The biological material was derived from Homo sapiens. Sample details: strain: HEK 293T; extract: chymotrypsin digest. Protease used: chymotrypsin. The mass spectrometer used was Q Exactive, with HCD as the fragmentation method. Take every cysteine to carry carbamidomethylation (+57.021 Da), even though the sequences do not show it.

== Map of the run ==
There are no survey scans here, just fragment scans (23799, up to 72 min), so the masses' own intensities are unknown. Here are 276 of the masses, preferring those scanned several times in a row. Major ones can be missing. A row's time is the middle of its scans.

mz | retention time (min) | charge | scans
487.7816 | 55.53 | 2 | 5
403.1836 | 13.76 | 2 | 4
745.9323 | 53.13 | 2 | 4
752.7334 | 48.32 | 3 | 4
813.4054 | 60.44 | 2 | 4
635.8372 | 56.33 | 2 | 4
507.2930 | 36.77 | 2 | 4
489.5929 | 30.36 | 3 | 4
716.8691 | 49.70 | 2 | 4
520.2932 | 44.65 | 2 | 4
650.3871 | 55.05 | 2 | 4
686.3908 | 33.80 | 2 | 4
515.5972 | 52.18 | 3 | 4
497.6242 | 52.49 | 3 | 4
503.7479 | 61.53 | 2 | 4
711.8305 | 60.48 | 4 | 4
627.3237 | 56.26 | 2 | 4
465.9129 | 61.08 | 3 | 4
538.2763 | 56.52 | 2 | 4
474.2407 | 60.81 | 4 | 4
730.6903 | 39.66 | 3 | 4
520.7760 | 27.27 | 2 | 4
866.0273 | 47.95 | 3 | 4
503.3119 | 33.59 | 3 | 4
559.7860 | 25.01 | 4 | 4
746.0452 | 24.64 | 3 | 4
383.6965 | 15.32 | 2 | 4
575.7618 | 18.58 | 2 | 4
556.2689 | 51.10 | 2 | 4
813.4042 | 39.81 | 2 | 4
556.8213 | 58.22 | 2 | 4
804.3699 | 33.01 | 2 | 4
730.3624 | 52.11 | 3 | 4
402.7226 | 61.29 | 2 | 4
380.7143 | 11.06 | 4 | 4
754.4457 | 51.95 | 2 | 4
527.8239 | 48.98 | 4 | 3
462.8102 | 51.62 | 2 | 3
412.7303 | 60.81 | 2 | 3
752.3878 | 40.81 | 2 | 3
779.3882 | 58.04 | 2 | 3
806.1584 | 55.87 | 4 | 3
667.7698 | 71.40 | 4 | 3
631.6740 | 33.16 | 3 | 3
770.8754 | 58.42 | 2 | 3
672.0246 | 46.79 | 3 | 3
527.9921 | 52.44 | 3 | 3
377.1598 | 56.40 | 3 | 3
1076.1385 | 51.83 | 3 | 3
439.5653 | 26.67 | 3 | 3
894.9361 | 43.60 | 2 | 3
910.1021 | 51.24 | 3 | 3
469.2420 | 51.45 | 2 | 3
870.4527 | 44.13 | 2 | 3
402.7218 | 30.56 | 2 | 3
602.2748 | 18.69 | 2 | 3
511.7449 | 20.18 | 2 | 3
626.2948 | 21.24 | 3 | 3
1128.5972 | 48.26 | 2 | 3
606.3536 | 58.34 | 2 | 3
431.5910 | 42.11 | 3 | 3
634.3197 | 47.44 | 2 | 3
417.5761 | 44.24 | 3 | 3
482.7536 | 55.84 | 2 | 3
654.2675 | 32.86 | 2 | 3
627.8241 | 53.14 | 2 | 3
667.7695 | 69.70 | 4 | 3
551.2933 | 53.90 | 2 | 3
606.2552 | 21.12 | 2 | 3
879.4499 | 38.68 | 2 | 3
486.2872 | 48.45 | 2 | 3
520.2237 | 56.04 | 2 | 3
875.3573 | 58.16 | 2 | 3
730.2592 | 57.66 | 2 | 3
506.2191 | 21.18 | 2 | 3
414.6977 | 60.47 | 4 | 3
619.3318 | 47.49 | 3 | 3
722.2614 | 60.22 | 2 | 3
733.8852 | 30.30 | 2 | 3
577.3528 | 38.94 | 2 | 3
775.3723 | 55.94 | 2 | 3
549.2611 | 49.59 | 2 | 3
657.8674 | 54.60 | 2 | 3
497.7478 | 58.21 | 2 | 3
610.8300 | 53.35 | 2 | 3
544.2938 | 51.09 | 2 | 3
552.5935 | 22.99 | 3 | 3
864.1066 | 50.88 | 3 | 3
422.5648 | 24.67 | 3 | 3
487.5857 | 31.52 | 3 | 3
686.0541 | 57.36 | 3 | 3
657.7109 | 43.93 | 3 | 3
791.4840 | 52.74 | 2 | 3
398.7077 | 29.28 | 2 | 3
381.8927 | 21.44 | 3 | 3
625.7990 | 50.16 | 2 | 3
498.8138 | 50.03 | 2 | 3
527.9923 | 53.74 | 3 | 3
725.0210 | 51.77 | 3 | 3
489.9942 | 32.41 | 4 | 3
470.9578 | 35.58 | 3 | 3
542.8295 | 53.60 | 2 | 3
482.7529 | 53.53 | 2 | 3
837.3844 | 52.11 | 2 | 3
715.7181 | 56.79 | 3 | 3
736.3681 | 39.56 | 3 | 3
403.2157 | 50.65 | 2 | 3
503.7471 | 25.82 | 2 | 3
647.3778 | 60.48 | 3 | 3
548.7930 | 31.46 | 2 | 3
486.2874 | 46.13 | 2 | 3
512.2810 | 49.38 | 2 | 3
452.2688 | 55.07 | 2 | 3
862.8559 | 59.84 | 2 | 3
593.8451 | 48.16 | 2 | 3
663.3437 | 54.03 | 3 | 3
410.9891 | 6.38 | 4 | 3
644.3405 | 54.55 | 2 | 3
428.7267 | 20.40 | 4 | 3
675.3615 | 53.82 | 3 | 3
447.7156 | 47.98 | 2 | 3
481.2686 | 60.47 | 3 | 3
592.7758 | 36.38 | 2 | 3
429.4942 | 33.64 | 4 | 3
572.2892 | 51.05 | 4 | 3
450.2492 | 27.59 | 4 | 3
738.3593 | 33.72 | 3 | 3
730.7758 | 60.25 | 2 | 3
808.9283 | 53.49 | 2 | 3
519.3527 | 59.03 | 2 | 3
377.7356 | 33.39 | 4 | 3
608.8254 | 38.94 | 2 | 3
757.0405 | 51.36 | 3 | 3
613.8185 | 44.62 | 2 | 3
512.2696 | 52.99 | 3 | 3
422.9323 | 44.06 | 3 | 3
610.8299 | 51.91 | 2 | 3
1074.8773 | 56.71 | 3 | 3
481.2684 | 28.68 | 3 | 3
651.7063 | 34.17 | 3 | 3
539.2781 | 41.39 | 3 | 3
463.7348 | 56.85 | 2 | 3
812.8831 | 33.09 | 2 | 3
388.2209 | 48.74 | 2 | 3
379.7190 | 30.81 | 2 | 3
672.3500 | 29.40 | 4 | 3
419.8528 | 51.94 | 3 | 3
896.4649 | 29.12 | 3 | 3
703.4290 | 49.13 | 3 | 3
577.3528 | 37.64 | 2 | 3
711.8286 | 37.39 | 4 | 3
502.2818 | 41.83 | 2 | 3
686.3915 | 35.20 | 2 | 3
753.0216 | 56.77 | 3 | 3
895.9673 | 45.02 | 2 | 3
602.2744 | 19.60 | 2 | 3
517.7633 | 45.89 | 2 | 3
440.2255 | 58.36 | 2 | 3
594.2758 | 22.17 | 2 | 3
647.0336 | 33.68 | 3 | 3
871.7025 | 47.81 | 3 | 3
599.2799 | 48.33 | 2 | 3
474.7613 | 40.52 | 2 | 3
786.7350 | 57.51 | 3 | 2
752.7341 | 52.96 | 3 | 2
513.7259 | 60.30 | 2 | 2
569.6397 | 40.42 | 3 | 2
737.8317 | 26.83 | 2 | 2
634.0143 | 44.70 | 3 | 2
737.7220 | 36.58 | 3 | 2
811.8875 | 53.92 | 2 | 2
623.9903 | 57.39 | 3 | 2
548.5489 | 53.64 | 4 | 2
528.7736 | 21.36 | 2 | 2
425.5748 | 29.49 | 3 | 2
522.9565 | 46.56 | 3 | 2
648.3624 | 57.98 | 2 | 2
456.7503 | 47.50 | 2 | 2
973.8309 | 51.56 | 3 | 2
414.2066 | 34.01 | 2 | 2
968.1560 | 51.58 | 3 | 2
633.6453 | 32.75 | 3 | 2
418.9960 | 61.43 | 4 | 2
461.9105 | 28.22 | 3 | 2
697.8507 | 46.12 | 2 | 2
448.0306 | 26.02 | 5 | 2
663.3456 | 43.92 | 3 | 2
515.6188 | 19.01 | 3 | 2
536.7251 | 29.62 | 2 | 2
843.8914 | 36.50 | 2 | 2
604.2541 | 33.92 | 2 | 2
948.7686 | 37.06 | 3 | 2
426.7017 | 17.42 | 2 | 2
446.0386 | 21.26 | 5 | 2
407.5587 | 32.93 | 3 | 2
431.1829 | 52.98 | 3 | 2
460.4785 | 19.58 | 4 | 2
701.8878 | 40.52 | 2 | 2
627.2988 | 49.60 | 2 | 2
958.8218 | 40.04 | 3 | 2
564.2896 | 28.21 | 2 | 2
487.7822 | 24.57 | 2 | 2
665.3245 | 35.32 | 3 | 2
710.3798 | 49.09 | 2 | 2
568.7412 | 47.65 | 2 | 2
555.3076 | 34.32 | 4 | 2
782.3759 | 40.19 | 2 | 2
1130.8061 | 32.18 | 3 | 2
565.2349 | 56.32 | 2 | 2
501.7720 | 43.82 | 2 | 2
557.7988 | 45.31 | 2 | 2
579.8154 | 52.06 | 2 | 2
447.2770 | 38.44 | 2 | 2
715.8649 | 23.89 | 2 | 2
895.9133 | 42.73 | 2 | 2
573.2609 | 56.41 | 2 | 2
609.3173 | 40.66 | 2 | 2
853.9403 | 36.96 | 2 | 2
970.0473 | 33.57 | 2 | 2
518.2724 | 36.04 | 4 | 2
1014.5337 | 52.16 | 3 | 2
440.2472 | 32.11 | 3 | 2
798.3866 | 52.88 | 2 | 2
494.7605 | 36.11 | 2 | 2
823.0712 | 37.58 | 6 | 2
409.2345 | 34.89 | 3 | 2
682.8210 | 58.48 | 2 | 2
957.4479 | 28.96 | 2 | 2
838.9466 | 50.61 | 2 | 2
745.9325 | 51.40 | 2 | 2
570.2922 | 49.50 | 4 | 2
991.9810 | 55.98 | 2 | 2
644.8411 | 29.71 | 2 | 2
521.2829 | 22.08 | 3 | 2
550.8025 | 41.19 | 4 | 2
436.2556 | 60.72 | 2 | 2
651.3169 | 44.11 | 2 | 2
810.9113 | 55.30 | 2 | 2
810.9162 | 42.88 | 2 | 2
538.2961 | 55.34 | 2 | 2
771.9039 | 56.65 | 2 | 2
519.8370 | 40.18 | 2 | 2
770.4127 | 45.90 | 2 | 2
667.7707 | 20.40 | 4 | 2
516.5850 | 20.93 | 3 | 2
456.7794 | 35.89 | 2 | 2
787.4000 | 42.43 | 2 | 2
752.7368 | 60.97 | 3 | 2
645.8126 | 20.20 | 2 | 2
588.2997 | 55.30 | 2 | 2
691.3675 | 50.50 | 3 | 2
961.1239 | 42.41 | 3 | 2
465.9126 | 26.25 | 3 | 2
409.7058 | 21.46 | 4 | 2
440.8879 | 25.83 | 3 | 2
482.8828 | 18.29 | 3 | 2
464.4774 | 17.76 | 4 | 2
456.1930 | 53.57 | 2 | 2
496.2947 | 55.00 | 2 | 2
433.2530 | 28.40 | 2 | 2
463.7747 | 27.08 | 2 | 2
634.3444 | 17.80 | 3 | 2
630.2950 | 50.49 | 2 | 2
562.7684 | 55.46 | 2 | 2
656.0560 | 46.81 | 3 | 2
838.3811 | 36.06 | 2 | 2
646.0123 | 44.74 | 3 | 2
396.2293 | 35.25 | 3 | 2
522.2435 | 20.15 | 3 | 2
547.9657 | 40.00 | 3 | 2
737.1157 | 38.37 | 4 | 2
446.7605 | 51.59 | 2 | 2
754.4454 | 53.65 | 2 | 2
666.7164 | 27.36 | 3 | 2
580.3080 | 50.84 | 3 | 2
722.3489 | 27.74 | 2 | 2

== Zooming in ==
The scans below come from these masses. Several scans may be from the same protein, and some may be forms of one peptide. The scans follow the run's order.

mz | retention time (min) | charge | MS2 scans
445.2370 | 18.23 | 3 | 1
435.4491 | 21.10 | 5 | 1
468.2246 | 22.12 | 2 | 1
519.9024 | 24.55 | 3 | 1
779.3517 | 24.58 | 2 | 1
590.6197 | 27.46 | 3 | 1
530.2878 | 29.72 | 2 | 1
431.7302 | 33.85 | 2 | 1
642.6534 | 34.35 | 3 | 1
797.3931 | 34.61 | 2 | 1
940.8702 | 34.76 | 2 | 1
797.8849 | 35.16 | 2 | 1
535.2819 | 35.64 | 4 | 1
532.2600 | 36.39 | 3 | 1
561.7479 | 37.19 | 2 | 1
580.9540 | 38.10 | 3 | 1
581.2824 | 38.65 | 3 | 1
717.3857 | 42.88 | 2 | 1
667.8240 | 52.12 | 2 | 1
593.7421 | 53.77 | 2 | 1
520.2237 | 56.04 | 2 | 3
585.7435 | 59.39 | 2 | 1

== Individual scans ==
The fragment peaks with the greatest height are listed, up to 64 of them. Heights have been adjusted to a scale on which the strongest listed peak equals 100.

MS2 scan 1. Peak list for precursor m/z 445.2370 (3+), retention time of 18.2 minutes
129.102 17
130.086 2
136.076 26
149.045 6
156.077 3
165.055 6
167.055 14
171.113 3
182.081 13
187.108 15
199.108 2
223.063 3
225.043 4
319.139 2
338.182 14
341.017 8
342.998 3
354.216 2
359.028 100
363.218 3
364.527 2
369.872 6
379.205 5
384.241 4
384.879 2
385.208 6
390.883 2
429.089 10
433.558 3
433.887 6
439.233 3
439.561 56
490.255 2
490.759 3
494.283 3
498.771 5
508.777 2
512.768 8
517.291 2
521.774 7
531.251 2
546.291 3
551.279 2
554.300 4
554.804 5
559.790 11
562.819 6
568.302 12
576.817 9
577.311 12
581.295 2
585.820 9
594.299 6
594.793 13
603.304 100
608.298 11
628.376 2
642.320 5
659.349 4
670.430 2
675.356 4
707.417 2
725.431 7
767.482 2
Peptide matches:
1. KSSRAEVRTHY, probability 0.99
Source protein: Heterogeneous nuclear ribonucleoprotein H (HNRNPH1, P31943) (or a close relative)
Fragment matches: 136.076: immonium Y | 182.081: y1 | 199.108: b2-NH3 | 319.139: y2 | 338.182: y5²⁺ | 439.233: prec-H2O³⁺ | 439.561: prec-NH3³⁺ | 494.283: internal VRTH | 551.279: y9-NH3²⁺ | 559.790: y9²⁺ | 568.302: b10-NH3²⁺ | 576.817: b10²⁺ | 594.299: y10-H2O²⁺ | 594.793: y10-NH3²⁺ | 603.304: y10²⁺ | 642.320: b6-NH3 | 659.349: b6 | 675.356: y5

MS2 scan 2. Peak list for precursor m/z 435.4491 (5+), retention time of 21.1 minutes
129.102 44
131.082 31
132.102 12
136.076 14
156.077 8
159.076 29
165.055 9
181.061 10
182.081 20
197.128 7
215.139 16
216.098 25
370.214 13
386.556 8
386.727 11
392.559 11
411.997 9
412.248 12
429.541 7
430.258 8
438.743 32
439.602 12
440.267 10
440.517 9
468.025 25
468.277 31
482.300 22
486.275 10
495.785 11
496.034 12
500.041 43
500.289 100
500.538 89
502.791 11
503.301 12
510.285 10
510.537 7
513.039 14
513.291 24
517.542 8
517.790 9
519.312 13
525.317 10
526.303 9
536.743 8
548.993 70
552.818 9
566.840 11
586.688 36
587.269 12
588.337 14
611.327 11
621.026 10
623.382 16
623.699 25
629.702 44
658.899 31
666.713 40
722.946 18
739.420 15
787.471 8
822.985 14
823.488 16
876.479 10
Peptide matches:
1. ASQEIAEKALKKHKERIGH, probability 0.99
Source protein: Heterogeneous nuclear ribonucleoprotein H (HNRNPH1, P31943) (or a close relative)
Fragment matches: 131.082: a2 | 156.077: y1 | 159.076: b2 | 370.214: y6²⁺ | 438.743: y7²⁺ | 439.602: y11³⁺ | 482.300: y12³⁺ | 502.791: y8²⁺ | 525.317: y13³⁺ | 548.993: y14³⁺ | 566.840: y9²⁺ | 586.688: y15³⁺ | 611.327: y5 | 623.382: y10²⁺ | 629.702: y16³⁺ | 658.899: y11²⁺ | 722.946: y12²⁺ | 739.420: y6 | 787.471: y13²⁺ | 822.985: y14²⁺ | 823.488: y14²⁺+i | 876.479: y7

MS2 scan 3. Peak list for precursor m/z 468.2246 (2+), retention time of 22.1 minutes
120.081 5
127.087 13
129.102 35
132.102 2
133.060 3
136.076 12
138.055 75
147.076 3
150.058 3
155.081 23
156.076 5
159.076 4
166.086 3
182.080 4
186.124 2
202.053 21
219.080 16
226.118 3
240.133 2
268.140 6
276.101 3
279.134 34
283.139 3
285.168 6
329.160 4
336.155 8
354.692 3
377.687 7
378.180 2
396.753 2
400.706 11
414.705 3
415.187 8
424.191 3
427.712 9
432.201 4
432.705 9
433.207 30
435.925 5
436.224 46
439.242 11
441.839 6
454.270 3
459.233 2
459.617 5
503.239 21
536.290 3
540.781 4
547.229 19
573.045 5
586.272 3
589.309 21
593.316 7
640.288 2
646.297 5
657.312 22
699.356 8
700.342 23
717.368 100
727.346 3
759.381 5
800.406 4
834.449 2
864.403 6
Peptide matches:
1. AM(+15.99)QRPGPY, probability 0.99
Source protein: Heterogeneous nuclear ribonucleoprotein H (HNRNPH1, P31943) (or a close relative)
Fragment matches: 136.076: immonium Y | 155.081: b2-CH4SO | 182.080: y1 | 219.080: b2 | 276.101: internal M(+15.99)Q | 279.134: y2 | 283.139: b3-CH4SO | 285.168: internal QR | 329.160: b6²⁺ | 336.155: y3 | 377.687: b7²⁺ | 400.706: y7-CH4SO²⁺ | 424.191: y7-NH3²⁺ | 432.201: internal M(+15.99)QR | 432.705: y7²⁺ | 433.207: y4 | 436.224: prec-CH4SO²⁺ | 439.242: b4-CH4SO | 503.239: b4 | 536.290: b5-CH4SO | 589.309: y5 | 593.316: b6-CH4SO | 640.288: b6-NH3 | 657.312: b6 | 700.342: y6-NH3 | 717.368: y6 | 800.406: y7-CH4SO | 864.403: y7

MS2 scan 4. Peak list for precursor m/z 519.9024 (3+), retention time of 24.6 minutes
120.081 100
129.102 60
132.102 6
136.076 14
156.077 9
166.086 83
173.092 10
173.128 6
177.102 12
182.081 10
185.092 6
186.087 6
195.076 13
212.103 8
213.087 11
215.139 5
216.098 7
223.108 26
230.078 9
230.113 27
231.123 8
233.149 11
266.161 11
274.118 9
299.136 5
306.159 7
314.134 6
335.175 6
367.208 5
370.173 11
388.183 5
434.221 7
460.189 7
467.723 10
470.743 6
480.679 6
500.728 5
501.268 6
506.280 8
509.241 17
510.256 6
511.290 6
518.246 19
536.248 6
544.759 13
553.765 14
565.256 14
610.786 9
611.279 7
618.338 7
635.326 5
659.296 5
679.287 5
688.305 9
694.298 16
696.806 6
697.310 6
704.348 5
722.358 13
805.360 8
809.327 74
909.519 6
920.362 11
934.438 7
Peptide matches:
1. KHTGPNSPDTANDGF, probability 0.99
Source protein: Heterogeneous nuclear ribonucleoprotein H (HNRNPH1, P31943) (or a close relative)
Fragment matches: 120.081: immonium F | 166.086: y1 | 173.092: internal TA | 185.092: internal SP | 186.087: internal AN | 212.103: internal PN | 213.087: internal PD | 223.108: y2 | 230.078: internal ND | 266.161: b2 | 299.136: internal PNS | 314.134: internal PDT | 367.208: b3 | 370.173: internal TGPN | 467.723: b9²⁺ | 509.241: b10-H2O²⁺ | 518.246: b10²⁺ | 544.759: b11-H2O²⁺ | 553.765: b11²⁺ | 610.786: b12²⁺ | 635.326: b6 | 659.296: b13-H2O²⁺ | 696.806: b14²⁺ | 697.310: b14²⁺+i | 704.348: b7-H2O | 722.358: b7 | 934.438: b9

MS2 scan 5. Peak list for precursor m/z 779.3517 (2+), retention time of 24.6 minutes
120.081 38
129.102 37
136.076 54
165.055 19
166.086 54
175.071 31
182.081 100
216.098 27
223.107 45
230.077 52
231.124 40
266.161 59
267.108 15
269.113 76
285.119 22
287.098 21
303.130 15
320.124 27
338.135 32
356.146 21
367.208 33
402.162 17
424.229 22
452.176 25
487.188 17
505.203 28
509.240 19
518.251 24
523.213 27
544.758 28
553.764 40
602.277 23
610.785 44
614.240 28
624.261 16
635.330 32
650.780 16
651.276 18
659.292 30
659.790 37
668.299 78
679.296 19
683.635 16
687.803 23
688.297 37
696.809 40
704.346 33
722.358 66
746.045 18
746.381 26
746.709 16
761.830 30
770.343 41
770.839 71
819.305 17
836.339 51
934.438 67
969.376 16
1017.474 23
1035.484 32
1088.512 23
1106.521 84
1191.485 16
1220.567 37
The same neutral mass as scan 4, in a different charge state and at about the same time. The peaks in common include that scan's b7, b9, b10²⁺, b11²⁺, b12²⁺, b14²⁺, y1 and y2.
Peptide matches:
1. KHTGPNSPDTANDGF, probability 0.99
Source protein: Heterogeneous nuclear ribonucleoprotein H (HNRNPH1, P31943) (or a close relative)
Fragment matches: 120.081: immonium F | 166.086: y1 | 223.107: y2 | 230.077: internal ND | 266.161: b2 | 287.098: internal NDG | 320.124: y3-H2O | 338.135: y3 | 367.208: b3 | 402.162: internal DTAN | 424.229: b4 | 452.176: y4 | 505.203: y5-H2O | 509.240: b10-H2O²⁺ | 518.251: b10²⁺ | 523.213: y5 | 544.758: b11-H2O²⁺ | 553.764: b11²⁺ | 602.277: b12-NH3²⁺ | 610.785: b12²⁺ | 614.240: internal PDTAND | 624.261: y6 | 635.330: b6 | 659.292: b13-H2O²⁺ | 659.790: b13-NH3²⁺ | 668.299: b13²⁺ | 687.803: b14-H2O²⁺ | 688.297: b14-NH3²⁺ | 696.809: b14²⁺ | 704.346: b7-H2O | 722.358: b7 | 770.343: prec-H2O²⁺ | 770.839: prec-NH3²⁺ | 836.339: y8 | 934.438: b9 | 1017.474: b10-H2O | 1035.484: b10 | 1088.512: b11-H2O | 1106.521: b11 | 1191.485: y12 | 1220.567: b12

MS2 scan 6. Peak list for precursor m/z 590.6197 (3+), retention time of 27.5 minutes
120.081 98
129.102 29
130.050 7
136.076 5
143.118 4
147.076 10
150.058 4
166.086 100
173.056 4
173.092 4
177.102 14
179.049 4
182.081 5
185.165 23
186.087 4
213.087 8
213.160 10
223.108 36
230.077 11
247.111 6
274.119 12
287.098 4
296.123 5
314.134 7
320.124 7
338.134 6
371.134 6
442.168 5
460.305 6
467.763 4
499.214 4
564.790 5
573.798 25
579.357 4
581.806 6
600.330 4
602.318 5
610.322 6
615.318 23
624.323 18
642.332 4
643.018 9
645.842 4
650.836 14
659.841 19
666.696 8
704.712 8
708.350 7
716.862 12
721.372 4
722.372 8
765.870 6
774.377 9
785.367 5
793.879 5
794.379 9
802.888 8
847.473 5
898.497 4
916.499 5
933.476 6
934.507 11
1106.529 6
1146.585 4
Against scan 5, the neutral mass is about 212.15 Da heavier. The peaks in common include that scan's y1, y2 and y3. Moved by the same mass, divided by the ion's charge: that scan's b3 to 579.357 (b5 here), b6 to 847.473 (b8 here), b7 to 934.507 (b9 here), b9 to 1146.585 (b11 here), b10²⁺ to 624.323 (b12²⁺ here).
Peptide matches:
1. VLKHTGPNSPDTANDGF, probability 0.99
Source protein: Heterogeneous nuclear ribonucleoprotein H (HNRNPH1, P31943) (or a close relative)
Fragment matches: 120.081: immonium F | 166.086: y1 | 173.056: internal DG | 173.092: internal TA | 185.165: a2 | 186.087: internal AN | 213.087: internal PD | 213.160: b2 | 223.108: y2 | 230.077: internal ND | 287.098: internal NDG | 296.123: internal PDT-H2O | 314.134: internal PDT | 320.124: y3-H2O | 338.134: y3 | 460.305: b4-H2O | 467.763: b9²⁺ | 499.214: internal PDTAN | 564.790: b11-H2O²⁺ | 573.798: b11²⁺ | 579.357: b5 | 615.318: b12-H2O²⁺ | 624.323: b12²⁺ | 650.836: b13-H2O²⁺ | 659.841: b13²⁺ | 708.350: b14-NH3²⁺ | 716.862: b14²⁺ | 765.870: b15-NH3²⁺ | 774.377: b15²⁺ | 793.879: b16-H2O²⁺ | 794.379: b16-NH3²⁺ | 802.888: b16²⁺ | 847.473: b8 | 916.499: b9-H2O | 934.507: b9 | 1146.585: b11

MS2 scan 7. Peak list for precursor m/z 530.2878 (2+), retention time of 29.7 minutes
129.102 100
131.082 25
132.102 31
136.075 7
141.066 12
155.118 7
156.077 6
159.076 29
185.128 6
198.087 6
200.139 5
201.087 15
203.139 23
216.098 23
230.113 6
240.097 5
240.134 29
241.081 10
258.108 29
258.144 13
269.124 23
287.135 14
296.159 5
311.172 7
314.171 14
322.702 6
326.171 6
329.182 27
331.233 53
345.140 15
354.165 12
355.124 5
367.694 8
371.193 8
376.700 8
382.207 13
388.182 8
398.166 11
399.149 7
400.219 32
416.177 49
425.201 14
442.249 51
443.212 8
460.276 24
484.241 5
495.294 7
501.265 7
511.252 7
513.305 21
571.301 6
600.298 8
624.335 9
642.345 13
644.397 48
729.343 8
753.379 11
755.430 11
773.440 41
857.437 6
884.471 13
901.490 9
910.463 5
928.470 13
Peptide matches:
1. ASQEIAEKAL, probability 0.50
2. ASQELAEKAL, probability 0.50
I/L variants: identical fragment masses.
Source protein: Heterogeneous nuclear ribonucleoprotein H (HNRNPH1, P31943) (or a close relative)
Fragment matches for the first candidate: 131.082: a2 | 132.102: y1 | 141.066: b2-H2O | 159.076: b2 | 185.128: y2-H2O | 198.087: internal SQ-H2O | 200.139: internal KA | 201.087: internal AE | 203.139: y2 | 216.098: internal SQ | 230.113: internal QE-CO | 240.097: internal QE-H2O | 240.134: internal EK-H2O | 258.108: internal QE | 258.144: internal EK | 269.124: b3-H2O | 287.135: b3 | 296.159: internal EIA-H2O | 311.172: internal AEK-H2O | 314.171: internal EIA | 322.702: y6²⁺ | 329.182: internal AEK | 331.233: y3 | 345.140: internal SQE | 371.193: internal QEI | 388.182: a4 | 398.166: b4-H2O | 399.149: b4-NH3 | 400.219: internal AEKA | 416.177: b4 | 442.249: y8-H2O²⁺ | 443.212: internal EIAE | 460.276: y4 | 511.252: b5-H2O | 513.305: y5-H2O | 600.298: b6 | 644.397: y6 | 729.343: b7 | 755.430: y7-H2O | 773.440: y7 | 857.437: b8 | 884.471: y8-NH3 | 901.490: y8 | 910.463: b9-H2O | 928.470: b9

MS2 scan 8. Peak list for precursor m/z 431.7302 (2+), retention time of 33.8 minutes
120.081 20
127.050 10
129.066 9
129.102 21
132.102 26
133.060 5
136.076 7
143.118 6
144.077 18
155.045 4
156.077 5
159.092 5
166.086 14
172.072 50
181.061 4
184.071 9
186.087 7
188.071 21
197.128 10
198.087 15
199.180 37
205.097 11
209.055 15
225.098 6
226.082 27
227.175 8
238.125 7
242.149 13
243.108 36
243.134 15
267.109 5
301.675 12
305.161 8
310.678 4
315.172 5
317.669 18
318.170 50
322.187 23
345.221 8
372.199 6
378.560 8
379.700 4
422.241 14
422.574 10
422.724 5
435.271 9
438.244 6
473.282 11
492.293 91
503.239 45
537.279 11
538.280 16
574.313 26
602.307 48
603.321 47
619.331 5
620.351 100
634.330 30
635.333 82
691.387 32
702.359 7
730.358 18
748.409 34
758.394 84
Peptide matches:
1. NGAQGIRF, probability 0.99
Source protein: Heterogeneous nuclear ribonucleoprotein H (HNRNPH1, P31943)
Fragment matches: 120.081: immonium F | 144.077: a2 | 155.045: b2-NH3 | 166.086: y1 | 172.072: b2 | 225.098: b3-H2O | 226.082: b3-NH3 | 243.108: b3 | 305.161: y2-NH3 | 310.678: y5²⁺ | 322.187: y2 | 422.724: prec-H2O²⁺ | 435.271: y3 | 492.293: y4 | 603.321: y5-NH3 | 620.351: y5 | 691.387: y6 | 748.409: y7

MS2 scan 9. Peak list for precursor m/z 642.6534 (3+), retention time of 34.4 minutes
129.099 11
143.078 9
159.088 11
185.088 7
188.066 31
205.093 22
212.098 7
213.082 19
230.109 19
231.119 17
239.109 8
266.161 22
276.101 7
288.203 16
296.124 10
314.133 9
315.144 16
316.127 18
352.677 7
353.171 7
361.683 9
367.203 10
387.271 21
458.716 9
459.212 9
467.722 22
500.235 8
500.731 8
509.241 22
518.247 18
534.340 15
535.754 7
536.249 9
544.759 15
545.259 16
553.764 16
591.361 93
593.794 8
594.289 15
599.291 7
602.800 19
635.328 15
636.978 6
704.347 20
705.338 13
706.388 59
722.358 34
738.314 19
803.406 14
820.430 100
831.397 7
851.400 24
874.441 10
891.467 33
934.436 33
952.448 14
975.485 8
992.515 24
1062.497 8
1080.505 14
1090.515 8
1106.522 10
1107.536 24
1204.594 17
Relative to scan 5, this peptide measures about 368.25 Da heavier. Shared peaks include that scan's b2, b6, b7, b9, b10²⁺, b11 and b11²⁺. Moved by the same mass: scan 5's y1 to 534.340 (y4 here), y2 to 591.361 (y5 here), y3 to 706.388 (y6 here), y4 to 820.430 (y7 here), y5 to 891.467 (y8 here).
Peptide matches:
1. KHTGPNSPDTANDGFVRL, probability 0.99
Source protein: Heterogeneous nuclear ribonucleoprotein H (HNRNPH1, P31943) (or a close relative)
Fragment matches: 266.161: b2 | 288.203: y2 | 296.124: internal PDT-H2O | 314.133: internal PDT | 352.677: b7-H2O²⁺ | 353.171: b7-NH3²⁺ | 361.683: b7²⁺ | 387.271: y3 | 458.716: b9-H2O²⁺ | 459.212: b9-NH3²⁺ | 467.722: b9²⁺ | 509.241: b10-H2O²⁺ | 518.247: b10²⁺ | 534.340: y4 | 544.759: b11-H2O²⁺ | 545.259: b11-H2O²⁺+i | 553.764: b11²⁺ | 591.361: y5 | 593.794: y11-H2O²⁺ | 594.289: y11-NH3²⁺ | 602.800: y11²⁺ | 635.328: b6 | 636.978: prec-NH3³⁺ | 704.347: b7-H2O | 706.388: y6 | 722.358: b7 | 803.406: y7-NH3 | 820.430: y7 | 874.441: y8-NH3 | 891.467: y8 | 934.436: b9 | 975.485: y9-NH3 | 992.515: y9 | 1090.515: y10-NH3 | 1106.522: b11 | 1107.536: y10 | 1204.594: y11

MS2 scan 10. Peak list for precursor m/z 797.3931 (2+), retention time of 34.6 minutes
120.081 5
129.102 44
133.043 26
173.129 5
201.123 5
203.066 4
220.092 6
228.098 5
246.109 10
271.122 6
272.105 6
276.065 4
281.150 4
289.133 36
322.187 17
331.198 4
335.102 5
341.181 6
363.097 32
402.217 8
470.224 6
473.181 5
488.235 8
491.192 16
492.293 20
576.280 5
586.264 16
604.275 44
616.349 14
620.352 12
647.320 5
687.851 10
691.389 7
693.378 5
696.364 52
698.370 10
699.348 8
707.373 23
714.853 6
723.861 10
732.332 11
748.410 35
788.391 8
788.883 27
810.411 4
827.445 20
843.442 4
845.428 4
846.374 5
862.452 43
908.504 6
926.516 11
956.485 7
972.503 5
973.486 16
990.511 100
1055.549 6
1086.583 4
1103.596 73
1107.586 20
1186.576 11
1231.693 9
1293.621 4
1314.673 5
Relative to scan 8, the neutral mass is about 731.33 Da heavier. Recurring here: scan 8's y2, y4, y5, y6 and y7.
Peptide matches:
1. SDCKIQNGAQGIRF, probability 0.99
Source protein: Heterogeneous nuclear ribonucleoprotein H (HNRNPH1, P31943)
Fragment matches: 120.081: immonium F | 133.043: immonium C(cam) | 203.066: b2 | 276.065: internal DC | 289.133: internal CK | 322.187: y2 | 335.102: a3 | 363.097: b3 | 402.217: internal CKI | 473.181: b4-H2O | 491.192: b4 | 492.293: y4 | 576.280: a5 | 586.264: b5-H2O | 604.275: b5 | 616.349: y11²⁺ | 620.352: y5 | 687.851: y12-NH3²⁺ | 691.389: y6 | 696.364: y12²⁺ | 714.853: b13²⁺ | 732.332: b6 | 748.410: y7 | 788.391: prec-H2O²⁺ | 788.883: prec-NH3²⁺ | 845.428: y8-NH3 | 846.374: b7 | 862.452: y8 | 973.486: y9-NH3 | 990.511: y9 | 1103.596: y10 | 1231.693: y11

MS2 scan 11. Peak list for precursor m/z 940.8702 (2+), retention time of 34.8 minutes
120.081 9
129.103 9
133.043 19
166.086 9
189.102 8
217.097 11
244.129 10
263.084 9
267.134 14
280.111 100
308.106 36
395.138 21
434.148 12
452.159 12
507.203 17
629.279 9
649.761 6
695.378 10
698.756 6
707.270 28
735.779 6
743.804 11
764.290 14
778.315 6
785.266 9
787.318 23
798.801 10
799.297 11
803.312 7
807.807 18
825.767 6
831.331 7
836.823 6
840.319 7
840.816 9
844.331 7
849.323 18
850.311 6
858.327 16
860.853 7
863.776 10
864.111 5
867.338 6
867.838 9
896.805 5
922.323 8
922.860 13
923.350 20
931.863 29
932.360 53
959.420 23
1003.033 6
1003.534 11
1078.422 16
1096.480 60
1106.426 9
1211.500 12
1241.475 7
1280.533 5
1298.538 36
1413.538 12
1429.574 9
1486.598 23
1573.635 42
Peptide matches:
1. CFSGMSDHRYGDGGSTF, probability 0.99
Source protein: Heterogeneous nuclear ribonucleoprotein H (HNRNPH1, P31943)
Fragment matches: 120.081: immonium F | 133.043: a1 | 166.086: y1 | 267.134: y2 | 280.111: a2 | 308.106: b2 | 395.138: b3 | 434.148: b4-H2O | 452.159: b4 | 649.761: b11²⁺ | 698.756: b12-NH3²⁺ | 707.270: b12²⁺ | 735.779: b13²⁺ | 743.804: y14²⁺ | 764.290: b14²⁺ | 778.315: y15-H2O²⁺ | 785.266: b7 | 787.318: y15²⁺ | 798.801: b15-H2O²⁺ | 799.297: b15-NH3²⁺ | 803.312: y8 | 807.807: b15²⁺ | 849.323: b16-H2O²⁺ | 858.327: b16²⁺ | 860.853: y16²⁺ | 922.323: b8 | 931.863: prec-H2O²⁺ | 932.360: prec-NH3²⁺ | 959.420: y9 | 1078.422: b9 | 1096.480: y10 | 1211.500: y11 | 1241.475: b10 | 1280.533: y12-H2O | 1298.538: y12 | 1413.538: b12 | 1429.574: y13 | 1486.598: y14 | 1573.635: y15

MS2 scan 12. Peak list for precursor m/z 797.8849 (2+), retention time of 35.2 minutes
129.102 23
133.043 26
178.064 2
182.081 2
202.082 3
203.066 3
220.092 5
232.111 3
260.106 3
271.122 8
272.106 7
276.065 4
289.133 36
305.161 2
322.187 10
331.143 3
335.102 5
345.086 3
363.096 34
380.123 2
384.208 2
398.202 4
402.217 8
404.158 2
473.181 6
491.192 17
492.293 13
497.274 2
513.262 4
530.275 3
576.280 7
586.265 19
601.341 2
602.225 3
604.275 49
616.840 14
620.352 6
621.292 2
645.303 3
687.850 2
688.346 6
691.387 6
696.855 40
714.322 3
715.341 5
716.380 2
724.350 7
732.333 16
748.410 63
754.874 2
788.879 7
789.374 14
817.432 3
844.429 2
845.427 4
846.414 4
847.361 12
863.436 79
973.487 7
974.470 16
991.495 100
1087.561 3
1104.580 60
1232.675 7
Against scan 10, this peptide measures about 0.98 Da heavier. The peaks in common include that scan's b4, b5, b6, y2, y4, y5, y6 and y7. Moved by the same mass, divided by the ion's charge: scan 10's b7 to 847.361, b13²⁺ to 715.341, y8 to 863.436, y9 to 991.495, y10 to 1104.580.
Peptide matches:
1. SDCKIQN(+0.98)GAQGIRF, probability 0.99
Source protein: Heterogeneous nuclear ribonucleoprotein H (HNRNPH1, P31943)
Fragment matches: 133.043: immonium C(cam) | 203.066: b2 | 276.065: internal DC | 289.133: internal CK | 305.161: y2-NH3 | 322.187: y2 | 335.102: a3 | 345.086: b3-H2O | 363.096: b3 | 402.217: internal CKI | 404.158: internal DCK | 473.181: b4-H2O | 491.192: b4 | 492.293: y4 | 530.275: internal CKIQ | 576.280: a5 | 586.265: b5-H2O | 604.275: b5 | 616.840: y11²⁺ | 620.352: y5 | 688.346: y12-NH3²⁺ | 691.387: y6 | 696.855: y12²⁺ | 714.322: b6-H2O | 715.341: b13²⁺ | 732.333: b6 | 748.410: y7 | 788.879: prec-H2O²⁺ | 789.374: prec-NH3²⁺ | 846.414: y8-NH3 | 847.361: b7 | 863.436: y8 | 974.470: y9-NH3 | 991.495: y9 | 1087.561: y10-NH3 | 1104.580: y10 | 1232.675: y11

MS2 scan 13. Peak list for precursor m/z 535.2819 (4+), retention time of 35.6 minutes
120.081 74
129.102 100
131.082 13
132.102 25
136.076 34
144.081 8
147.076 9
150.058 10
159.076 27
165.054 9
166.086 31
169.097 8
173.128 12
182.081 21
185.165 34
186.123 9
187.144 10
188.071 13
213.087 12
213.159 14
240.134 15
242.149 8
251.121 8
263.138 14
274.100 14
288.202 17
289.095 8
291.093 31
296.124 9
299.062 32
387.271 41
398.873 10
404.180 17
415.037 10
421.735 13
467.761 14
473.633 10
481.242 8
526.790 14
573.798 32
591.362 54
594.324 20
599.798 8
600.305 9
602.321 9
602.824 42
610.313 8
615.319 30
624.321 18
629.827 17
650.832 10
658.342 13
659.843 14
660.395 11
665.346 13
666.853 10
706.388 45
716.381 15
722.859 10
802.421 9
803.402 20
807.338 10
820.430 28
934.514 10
Against scan 9, the neutral mass is about 212.16 Da heavier. Recurring here: that scan's y2, y3, y5, y6 and y7. Shifted by that mass, divided by the ion's charge: scan 9's b7 to 934.514 (b9 here), b7²⁺ to 467.761 (b9²⁺ here), b9²⁺ to 573.798 (b11²⁺ here), b10²⁺ to 624.321 (b12²⁺ here), b11²⁺ to 659.843 (b13²⁺ here).
Peptide matches:
1. VLKHTGPNSPDTANDGFVRL, probability 0.99
Source protein: Heterogeneous nuclear ribonucleoprotein H (HNRNPH1, P31943) (or a close relative)
Fragment matches: 120.081: immonium F | 132.102: y1 | 185.165: a2 | 213.159: b2 | 288.202: y2 | 387.271: y3 | 467.761: b9²⁺ | 573.798: b11²⁺ | 591.362: y5 | 615.319: b12-H2O²⁺ | 624.321: b12²⁺ | 650.832: b13-H2O²⁺ | 659.843: b13²⁺ | 706.388: y6 | 802.421: y7-H2O | 803.402: y7-NH3 | 820.430: y7 | 934.514: b9

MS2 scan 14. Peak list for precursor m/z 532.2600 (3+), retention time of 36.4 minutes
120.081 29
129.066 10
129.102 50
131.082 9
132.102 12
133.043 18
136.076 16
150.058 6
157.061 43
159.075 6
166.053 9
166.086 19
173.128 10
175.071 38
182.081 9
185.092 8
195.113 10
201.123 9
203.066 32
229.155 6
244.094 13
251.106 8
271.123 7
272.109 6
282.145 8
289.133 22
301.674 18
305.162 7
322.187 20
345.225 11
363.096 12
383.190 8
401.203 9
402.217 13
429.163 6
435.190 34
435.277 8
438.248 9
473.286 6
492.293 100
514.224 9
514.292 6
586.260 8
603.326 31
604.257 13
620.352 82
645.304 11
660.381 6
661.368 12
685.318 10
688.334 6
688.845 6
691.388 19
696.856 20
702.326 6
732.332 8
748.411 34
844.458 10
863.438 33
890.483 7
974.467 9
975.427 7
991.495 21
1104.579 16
Same neutral mass as scan 12, in a different charge state. The peaks in common include that scan's y4, y5, y6, y7, y8, y9, y10 and y12²⁺.
Peptide matches:
1. SDCKIQN(+0.98)GAQGIRF, probability 0.99
Source protein: Heterogeneous nuclear ribonucleoprotein H (HNRNPH1, P31943)
Fragment matches: 120.081: immonium F | 129.066: internal GA | 133.043: immonium C(cam) | 166.086: y1 | 175.071: a2 | 203.066: b2 | 244.094: internal QN(+0.98) | 289.133: internal CK | 305.162: y2-NH3 | 322.187: y2 | 363.096: b3 | 402.217: internal CKI | 492.293: y4 | 586.260: b5-H2O | 603.326: y5-NH3 | 620.352: y5 | 691.388: y6 | 696.856: y12²⁺ | 732.332: b6 | 748.411: y7 | 863.438: y8 | 974.467: y9-NH3 | 975.427: b9 | 991.495: y9 | 1104.579: y10

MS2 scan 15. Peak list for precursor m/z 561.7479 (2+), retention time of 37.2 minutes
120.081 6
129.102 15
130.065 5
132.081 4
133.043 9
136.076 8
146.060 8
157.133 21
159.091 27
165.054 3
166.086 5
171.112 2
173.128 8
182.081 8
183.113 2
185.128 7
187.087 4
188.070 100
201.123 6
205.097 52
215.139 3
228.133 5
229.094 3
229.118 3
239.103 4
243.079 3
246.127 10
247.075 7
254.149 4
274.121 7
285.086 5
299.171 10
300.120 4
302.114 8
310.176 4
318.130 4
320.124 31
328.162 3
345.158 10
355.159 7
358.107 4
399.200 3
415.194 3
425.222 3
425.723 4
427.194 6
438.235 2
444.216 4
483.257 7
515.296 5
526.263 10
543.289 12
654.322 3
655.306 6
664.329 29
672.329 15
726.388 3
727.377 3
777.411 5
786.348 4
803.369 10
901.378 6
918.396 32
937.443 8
Peptide matches:
1. KSNNVEMDW, probability 0.99
Source protein: Heterogeneous nuclear ribonucleoprotein H (HNRNPH1, P31943)
Fragment matches: 159.091: immonium W | 187.087: y1-H2O | 205.097: y1 | 302.114: y2-H2O | 320.124: y2 | 328.162: internal NNV | 415.194: internal SNNV | 427.194: b4-NH3 | 444.216: b4 | 515.296: a5 | 526.263: b5-NH3 | 543.289: b5 | 654.322: b6-H2O | 655.306: b6-NH3 | 672.329: b6 | 786.348: b7-NH3 | 803.369: b7 | 901.378: b8-NH3 | 918.396: b8

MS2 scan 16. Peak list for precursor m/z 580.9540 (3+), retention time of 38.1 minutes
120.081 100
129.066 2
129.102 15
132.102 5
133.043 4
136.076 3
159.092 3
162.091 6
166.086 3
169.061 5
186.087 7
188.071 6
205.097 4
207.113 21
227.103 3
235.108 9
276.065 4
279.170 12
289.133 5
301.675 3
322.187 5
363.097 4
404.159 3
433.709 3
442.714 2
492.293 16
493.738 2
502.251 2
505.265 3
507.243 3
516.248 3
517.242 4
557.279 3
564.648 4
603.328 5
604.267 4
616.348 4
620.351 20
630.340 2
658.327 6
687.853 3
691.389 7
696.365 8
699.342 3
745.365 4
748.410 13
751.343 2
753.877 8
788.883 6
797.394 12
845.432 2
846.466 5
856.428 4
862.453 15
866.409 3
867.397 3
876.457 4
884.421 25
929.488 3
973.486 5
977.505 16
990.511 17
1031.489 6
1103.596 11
Relative to scan 10, this peptide measures about 147.07 Da heavier. Recurring here: that scan's y5, y6, y7, y8, y9, y10, y11²⁺ and y12²⁺. Moved by the same mass: scan 10's b5 to 751.343 (b6 here).
Peptide matches:
1. FSDCKIQNGAQGIRF, probability 0.99
Source protein: Heterogeneous nuclear ribonucleoprotein H (HNRNPH1, P31943)
Fragment matches: 120.081: immonium F | 129.066: internal GA | 133.043: immonium C(cam) | 166.086: y1 | 186.087: internal QG | 207.113: a2 | 235.108: b2 | 276.065: internal DC | 289.133: internal CK | 322.187: y2 | 363.097: internal SDC | 404.159: internal DCK | 492.293: y4 | 517.242: internal DCKI | 603.328: y5-NH3 | 616.348: y11²⁺ | 620.351: y5 | 687.853: y12-NH3²⁺ | 691.389: y6 | 696.365: y12²⁺ | 745.365: y13-NH3²⁺ | 748.410: y7 | 751.343: b6 | 753.877: y13²⁺ | 788.883: y14-NH3²⁺ | 797.394: y14²⁺ | 845.432: y8-NH3 | 862.453: y8 | 973.486: y9-NH3 | 990.511: y9 | 1103.596: y10

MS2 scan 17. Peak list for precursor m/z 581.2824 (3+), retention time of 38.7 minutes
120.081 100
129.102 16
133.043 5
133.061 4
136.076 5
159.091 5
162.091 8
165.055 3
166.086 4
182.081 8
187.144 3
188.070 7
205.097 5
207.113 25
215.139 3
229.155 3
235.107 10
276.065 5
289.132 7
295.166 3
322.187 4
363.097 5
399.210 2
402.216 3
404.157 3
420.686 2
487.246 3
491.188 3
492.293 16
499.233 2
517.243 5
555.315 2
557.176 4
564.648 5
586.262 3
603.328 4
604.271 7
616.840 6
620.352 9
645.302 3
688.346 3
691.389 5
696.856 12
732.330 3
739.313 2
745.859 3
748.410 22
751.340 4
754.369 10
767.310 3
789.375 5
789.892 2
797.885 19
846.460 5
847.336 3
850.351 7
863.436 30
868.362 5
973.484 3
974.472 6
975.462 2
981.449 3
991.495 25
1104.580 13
Against scan 16, this peptide measures about 0.99 Da heavier. The peaks in common include scan 16's b2, b6, y1, y2, y4, y5, y6 and y7. Moved by the same mass, divided by the ion's charge: that scan's y8 to 863.436, y9 to 991.495, y10 to 1104.580, y11²⁺ to 616.840, y12²⁺ to 696.856.
Peptide matches:
1. FSDCKIQN(+0.98)GAQGIRF, probability 0.99
Source protein: Heterogeneous nuclear ribonucleoprotein H (HNRNPH1, P31943)
Fragment matches: 120.081: immonium F | 133.043: immonium C(cam) | 166.086: y1 | 207.113: a2 | 235.107: b2 | 276.065: internal DC | 289.132: internal CK | 322.187: y2 | 363.097: internal SDC | 402.216: internal CKI | 404.157: internal DCK | 492.293: y4 | 517.243: internal DCKI | 603.328: y5-NH3 | 616.840: y11²⁺ | 620.352: y5 | 688.346: y12-NH3²⁺ | 691.389: y6 | 696.856: y12²⁺ | 745.859: y13-NH3²⁺ | 748.410: y7 | 751.340: b6 | 754.369: y13²⁺ | 789.375: y14-NH3²⁺ | 797.885: y14²⁺ | 863.436: y8 | 974.472: y9-NH3 | 991.495: y9 | 1104.580: y10

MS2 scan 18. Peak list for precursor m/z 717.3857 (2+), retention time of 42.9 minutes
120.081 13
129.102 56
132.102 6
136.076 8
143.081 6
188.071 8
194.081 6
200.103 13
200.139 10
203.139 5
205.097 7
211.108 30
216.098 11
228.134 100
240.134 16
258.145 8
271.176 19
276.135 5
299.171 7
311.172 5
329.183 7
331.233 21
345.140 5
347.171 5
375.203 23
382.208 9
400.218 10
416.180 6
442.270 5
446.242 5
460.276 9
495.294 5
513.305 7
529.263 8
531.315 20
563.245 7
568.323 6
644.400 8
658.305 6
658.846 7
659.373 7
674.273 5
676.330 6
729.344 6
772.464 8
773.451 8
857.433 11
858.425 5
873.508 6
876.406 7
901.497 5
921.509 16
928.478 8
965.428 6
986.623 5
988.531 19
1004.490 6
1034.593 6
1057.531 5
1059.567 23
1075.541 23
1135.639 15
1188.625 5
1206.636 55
Peptide matches:
1. VQFASQEIAEKAL, probability 0.50
2. VQFASQELAEKAL, probability 0.50
I/L variants: identical fragment masses.
Source protein: Heterogeneous nuclear ribonucleoprotein H (HNRNPH1, P31943) (or a close relative)
Fragment matches for the first candidate: 120.081: immonium F | 132.102: y1 | 200.139: a2 | 203.139: y2 | 211.108: b2-NH3 | 216.098: internal SQ | 228.134: b2 | 240.134: internal EK-H2O | 258.145: internal EK | 276.135: internal QF | 311.172: internal AEK-H2O | 329.183: internal AEK | 331.233: y3 | 345.140: internal SQE | 347.171: internal QFA | 375.203: b3 | 400.218: internal AEKA | 416.180: internal ASQE | 442.270: y4-H2O | 446.242: b4 | 460.276: y4 | 513.305: y5-H2O | 531.315: y5 | 644.400: y6 | 658.846: y12-H2O²⁺ | 901.497: y8 | 988.531: y9 | 1059.567: y10 | 1188.625: y11-H2O | 1206.636: y11

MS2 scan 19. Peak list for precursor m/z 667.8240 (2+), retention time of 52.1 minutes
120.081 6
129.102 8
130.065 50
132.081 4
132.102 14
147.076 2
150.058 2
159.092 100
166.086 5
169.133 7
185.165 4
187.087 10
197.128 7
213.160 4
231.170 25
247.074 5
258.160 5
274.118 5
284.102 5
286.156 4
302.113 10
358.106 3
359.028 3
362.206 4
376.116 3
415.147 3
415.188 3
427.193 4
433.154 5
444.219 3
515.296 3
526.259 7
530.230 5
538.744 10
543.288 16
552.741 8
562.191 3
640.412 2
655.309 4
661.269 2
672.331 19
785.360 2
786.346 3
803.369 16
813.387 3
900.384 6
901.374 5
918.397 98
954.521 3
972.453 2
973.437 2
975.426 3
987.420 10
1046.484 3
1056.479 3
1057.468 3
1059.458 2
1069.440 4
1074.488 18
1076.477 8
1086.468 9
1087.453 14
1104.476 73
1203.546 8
Relative to scan 15, this peptide measures about 212.15 Da heavier. Recurring here: that scan's b4, b5, b6, b7 and b8.
Peptide matches:
1. KSNNVEMDWVL, probability 0.99
Source protein: Heterogeneous nuclear ribonucleoprotein H (HNRNPH1, P31943)
Fragment matches: 132.102: y1 | 159.092: immonium W | 213.160: y2-H2O | 231.170: y2 | 247.074: internal MD | 258.160: internal WV-CO | 274.118: internal DW-CO | 286.156: internal WV | 302.113: internal DW | 358.106: internal EMD-H2O | 376.116: internal EMD | 427.193: b4-NH3 | 433.154: internal MDW | 444.219: b4 | 515.296: a5 | 526.259: b5-NH3 | 543.288: b5 | 552.741: b9²⁺ | 655.309: b6-NH3 | 672.331: b6 | 785.360: b7-H2O | 786.346: b7-NH3 | 803.369: b7 | 900.384: b8-H2O | 901.374: b8-NH3 | 918.397: b8 | 1076.477: a9 | 1086.468: b9-H2O | 1087.453: b9-NH3 | 1104.476: b9 | 1203.546: b10

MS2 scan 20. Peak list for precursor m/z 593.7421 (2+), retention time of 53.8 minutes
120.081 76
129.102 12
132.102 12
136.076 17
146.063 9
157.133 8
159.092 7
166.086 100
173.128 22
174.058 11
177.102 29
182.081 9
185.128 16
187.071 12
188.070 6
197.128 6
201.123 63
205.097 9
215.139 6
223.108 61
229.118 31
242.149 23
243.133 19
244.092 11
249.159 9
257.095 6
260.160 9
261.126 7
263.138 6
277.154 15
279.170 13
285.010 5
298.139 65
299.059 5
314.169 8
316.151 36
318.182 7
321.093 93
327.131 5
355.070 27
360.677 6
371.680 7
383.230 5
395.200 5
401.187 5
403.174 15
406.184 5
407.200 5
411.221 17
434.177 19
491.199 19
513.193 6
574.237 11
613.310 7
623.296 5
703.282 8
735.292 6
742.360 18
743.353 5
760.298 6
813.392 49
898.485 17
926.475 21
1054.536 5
Peptide matches:
1. (+42.01)-MM(+15.99)LGTEGGEGF, probability 0.95
Source protein: Heterogeneous nuclear ribonucleoprotein H (HNRNPH1, P31943)
Fragment matches: 120.081: immonium F | 146.063: a1 | 166.086: y1 | 174.058: b1 | 205.097: y2-H2O | 223.108: y2 | 244.092: internal EGG | 257.095: b2-CH4SO | 321.093: b2 | 406.184: a3 | 434.177: b3 | 491.199: b4 | 574.237: b5-H2O | 703.282: b6-H2O | 735.292: y8-H2O | 760.298: b7-H2O

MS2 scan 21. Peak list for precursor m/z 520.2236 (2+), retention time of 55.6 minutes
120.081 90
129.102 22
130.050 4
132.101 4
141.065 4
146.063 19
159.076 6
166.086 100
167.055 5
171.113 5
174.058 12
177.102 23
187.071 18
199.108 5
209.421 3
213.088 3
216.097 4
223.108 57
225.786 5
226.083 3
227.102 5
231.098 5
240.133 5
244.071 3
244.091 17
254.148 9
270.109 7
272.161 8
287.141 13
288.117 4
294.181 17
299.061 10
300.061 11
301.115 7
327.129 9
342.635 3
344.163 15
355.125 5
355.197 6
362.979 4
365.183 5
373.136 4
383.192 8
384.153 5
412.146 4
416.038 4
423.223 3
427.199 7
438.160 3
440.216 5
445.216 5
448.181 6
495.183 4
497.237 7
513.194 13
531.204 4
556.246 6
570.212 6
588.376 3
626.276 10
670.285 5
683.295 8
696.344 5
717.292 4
Against scan 20, the neutral mass is about 147.04 Da lighter. The peaks in common include scan 20's b1, y1 and y2. Moved by the same mass: scan 20's b3 to 287.141 (b2 here), b4 to 344.163 (b3 here).
Peptide matches:
1. (+42.01)-MLGTEGGEGF, probability 0.99
Source protein: Heterogeneous nuclear ribonucleoprotein H (HNRNPH1, P31943)
Fragment matches: 120.081: immonium F | 141.065: internal GT-H2O | 146.063: a1 | 159.076: internal GT | 166.086: y1 | 171.113: internal LG | 174.058: b1 | 187.071: internal EG | 213.088: internal TE-H2O | 223.108: y2 | 226.083: internal EGG-H2O | 231.098: internal TE | 244.091: internal EGG | 254.148: internal LGT-H2O | 270.109: internal GTE-H2O | 272.161: internal LGT | 287.141: b2 | 288.117: internal GTE | 301.115: internal GGEG | 344.163: b3 | 373.136: internal EGGE | 427.199: b4-H2O | 445.216: b4 | 448.181: y5-H2O | 556.246: b5-H2O | 670.285: b7-H2O

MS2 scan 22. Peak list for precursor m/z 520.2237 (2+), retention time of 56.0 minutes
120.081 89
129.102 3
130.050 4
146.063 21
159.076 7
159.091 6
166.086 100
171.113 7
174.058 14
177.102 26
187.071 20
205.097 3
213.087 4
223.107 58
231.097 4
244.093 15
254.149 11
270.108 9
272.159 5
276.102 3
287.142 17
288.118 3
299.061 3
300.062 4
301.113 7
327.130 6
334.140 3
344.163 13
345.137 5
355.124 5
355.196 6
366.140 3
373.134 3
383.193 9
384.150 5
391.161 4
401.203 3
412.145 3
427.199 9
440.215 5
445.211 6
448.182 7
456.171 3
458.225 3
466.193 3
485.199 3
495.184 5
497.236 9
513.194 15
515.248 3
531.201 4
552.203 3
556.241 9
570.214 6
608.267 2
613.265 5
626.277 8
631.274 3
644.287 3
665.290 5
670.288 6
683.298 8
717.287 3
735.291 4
Same precursor as scan 21 and at about the same time. The peaks in common include that scan's b1, b2, b3, b4, y1 and y2.
Peptide matches:
1. (+42.01)-MLGTEGGEGF, probability 0.99
Source protein: Heterogeneous nuclear ribonucleoprotein H (HNRNPH1, P31943)
Fragment matches: 120.081: immonium F | 146.063: a1 | 159.076: internal GT | 166.086: y1 | 171.113: internal LG | 174.058: b1 | 187.071: internal EG | 205.097: y2-H2O | 213.087: internal TE-H2O | 223.107: y2 | 231.097: internal TE | 244.093: internal EGG | 254.149: internal LGT-H2O | 270.108: internal GTE-H2O | 272.159: internal LGT | 287.142: b2 | 288.118: internal GTE | 301.113: internal GGEG | 334.140: y3-H2O | 344.163: b3 | 373.134: internal EGGE | 391.161: y4-H2O | 401.203: internal LGTE | 427.199: b4-H2O | 445.211: b4 | 448.182: y5-H2O | 466.193: y5 | 556.241: b5-H2O | 613.265: b6-H2O | 631.274: b6 | 670.288: b7-H2O | 735.291: y8-H2O

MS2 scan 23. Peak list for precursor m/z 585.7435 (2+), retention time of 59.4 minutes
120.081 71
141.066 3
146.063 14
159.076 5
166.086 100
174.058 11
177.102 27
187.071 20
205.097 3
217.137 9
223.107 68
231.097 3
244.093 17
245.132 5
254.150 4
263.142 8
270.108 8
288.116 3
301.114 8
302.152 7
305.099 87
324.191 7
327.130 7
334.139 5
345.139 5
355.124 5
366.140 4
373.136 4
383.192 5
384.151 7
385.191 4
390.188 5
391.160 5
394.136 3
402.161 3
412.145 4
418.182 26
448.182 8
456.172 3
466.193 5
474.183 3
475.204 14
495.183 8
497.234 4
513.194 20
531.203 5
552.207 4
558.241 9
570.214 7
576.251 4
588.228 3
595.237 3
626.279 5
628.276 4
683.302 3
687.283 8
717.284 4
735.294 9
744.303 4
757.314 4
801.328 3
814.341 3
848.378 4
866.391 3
Against scan 20, the neutral mass is about 16.00 Da lighter. Shared peaks include that scan's b1, y1 and y2. Shifted by that mass: scan 20's b2 to 305.099, b3 to 418.182, b4 to 475.204.
Peptide matches:
1. (+42.01)-MMLGTEGGEGF, probability 0.99
Source protein: Heterogeneous nuclear ribonucleoprotein H (HNRNPH1, P31943)
Fragment matches: 120.081: immonium F | 141.066: internal GT-H2O | 146.063: a1 | 159.076: internal GT | 166.086: y1 | 174.058: b1 | 187.071: internal EG | 205.097: y2-H2O | 217.137: internal ML-CO | 223.107: y2 | 231.097: internal TE | 244.093: internal EGG | 245.132: internal ML | 301.114: internal GGEG | 302.152: internal MLG | 305.099: b2 | 334.139: y3-H2O | 345.139: internal GTEG | 373.136: internal EGGE | 390.188: a3 | 391.160: y4-H2O | 418.182: b3 | 448.182: y5-H2O | 466.193: y5 | 475.204: b4 | 558.241: b5-H2O | 576.251: b5 | 595.237: y6 | 687.283: b6-H2O | 735.294: y8-H2O | 744.303: b7-H2O | 801.328: b8-H2O | 848.378: y9-H2O | 866.391: y9

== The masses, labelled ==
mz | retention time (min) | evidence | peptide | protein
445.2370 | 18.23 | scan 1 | KSSRAEVRTHY | HNRNPH1 (or a close relative)
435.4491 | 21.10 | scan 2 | ASQEIAEKALKKHKERIGH | HNRNPH1 (or a close relative)
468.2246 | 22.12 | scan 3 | AM(+15.99)QRPGPY | HNRNPH1 (or a close relative)
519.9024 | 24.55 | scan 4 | KHTGPNSPDTANDGF | HNRNPH1 (or a close relative)
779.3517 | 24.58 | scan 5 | KHTGPNSPDTANDGF | HNRNPH1 (or a close relative)
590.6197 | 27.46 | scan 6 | VLKHTGPNSPDTANDGF | HNRNPH1 (or a close relative)
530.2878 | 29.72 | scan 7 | ASQEIAEKAL (I or L uncertain) | HNRNPH1 (or a close relative)
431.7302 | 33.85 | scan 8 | NGAQGIRF | HNRNPH1
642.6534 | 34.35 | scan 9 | KHTGPNSPDTANDGFVRL | HNRNPH1 (or a close relative)
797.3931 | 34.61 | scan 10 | SDCKIQNGAQGIRF | HNRNPH1
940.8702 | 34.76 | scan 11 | CFSGMSDHRYGDGGSTF | HNRNPH1
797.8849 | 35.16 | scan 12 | SDCKIQN(+0.98)GAQGIRF | HNRNPH1
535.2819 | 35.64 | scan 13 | VLKHTGPNSPDTANDGFVRL | HNRNPH1 (or a close relative)
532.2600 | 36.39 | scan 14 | SDCKIQN(+0.98)GAQGIRF | HNRNPH1
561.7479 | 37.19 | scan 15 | KSNNVEMDW | HNRNPH1
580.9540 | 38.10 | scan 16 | FSDCKIQNGAQGIRF | HNRNPH1
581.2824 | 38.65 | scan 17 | FSDCKIQN(+0.98)GAQGIRF | HNRNPH1
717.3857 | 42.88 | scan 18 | VQFASQEIAEKAL (I or L uncertain) | HNRNPH1 (or a close relative)
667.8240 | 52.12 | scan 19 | KSNNVEMDWVL | HNRNPH1
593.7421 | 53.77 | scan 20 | (+42.01)-MM(+15.99)LGTEGGEGF | HNRNPH1
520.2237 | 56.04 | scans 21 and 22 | (+42.01)-MLGTEGGEGF | HNRNPH1
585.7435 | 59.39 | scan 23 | (+42.01)-MMLGTEGGEGF | HNRNPH1

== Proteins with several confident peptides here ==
- Scans 1, 2, 3, 4, 5, 6, 7, 8, 9, 10, 11, 12, 13, 14, 15, 16, 17, 18, 19, 20, 21, 22 and 23: 17 peptides of Heterogeneous nuclear ribonucleoprotein H (HNRNPH1, P31943). These scans cover residues 1-11, 31-45, 87-115, 157-178, 185-195, 203-210 and 267-283 of its 449 residues. 9 of the peptides could also come from a close relative.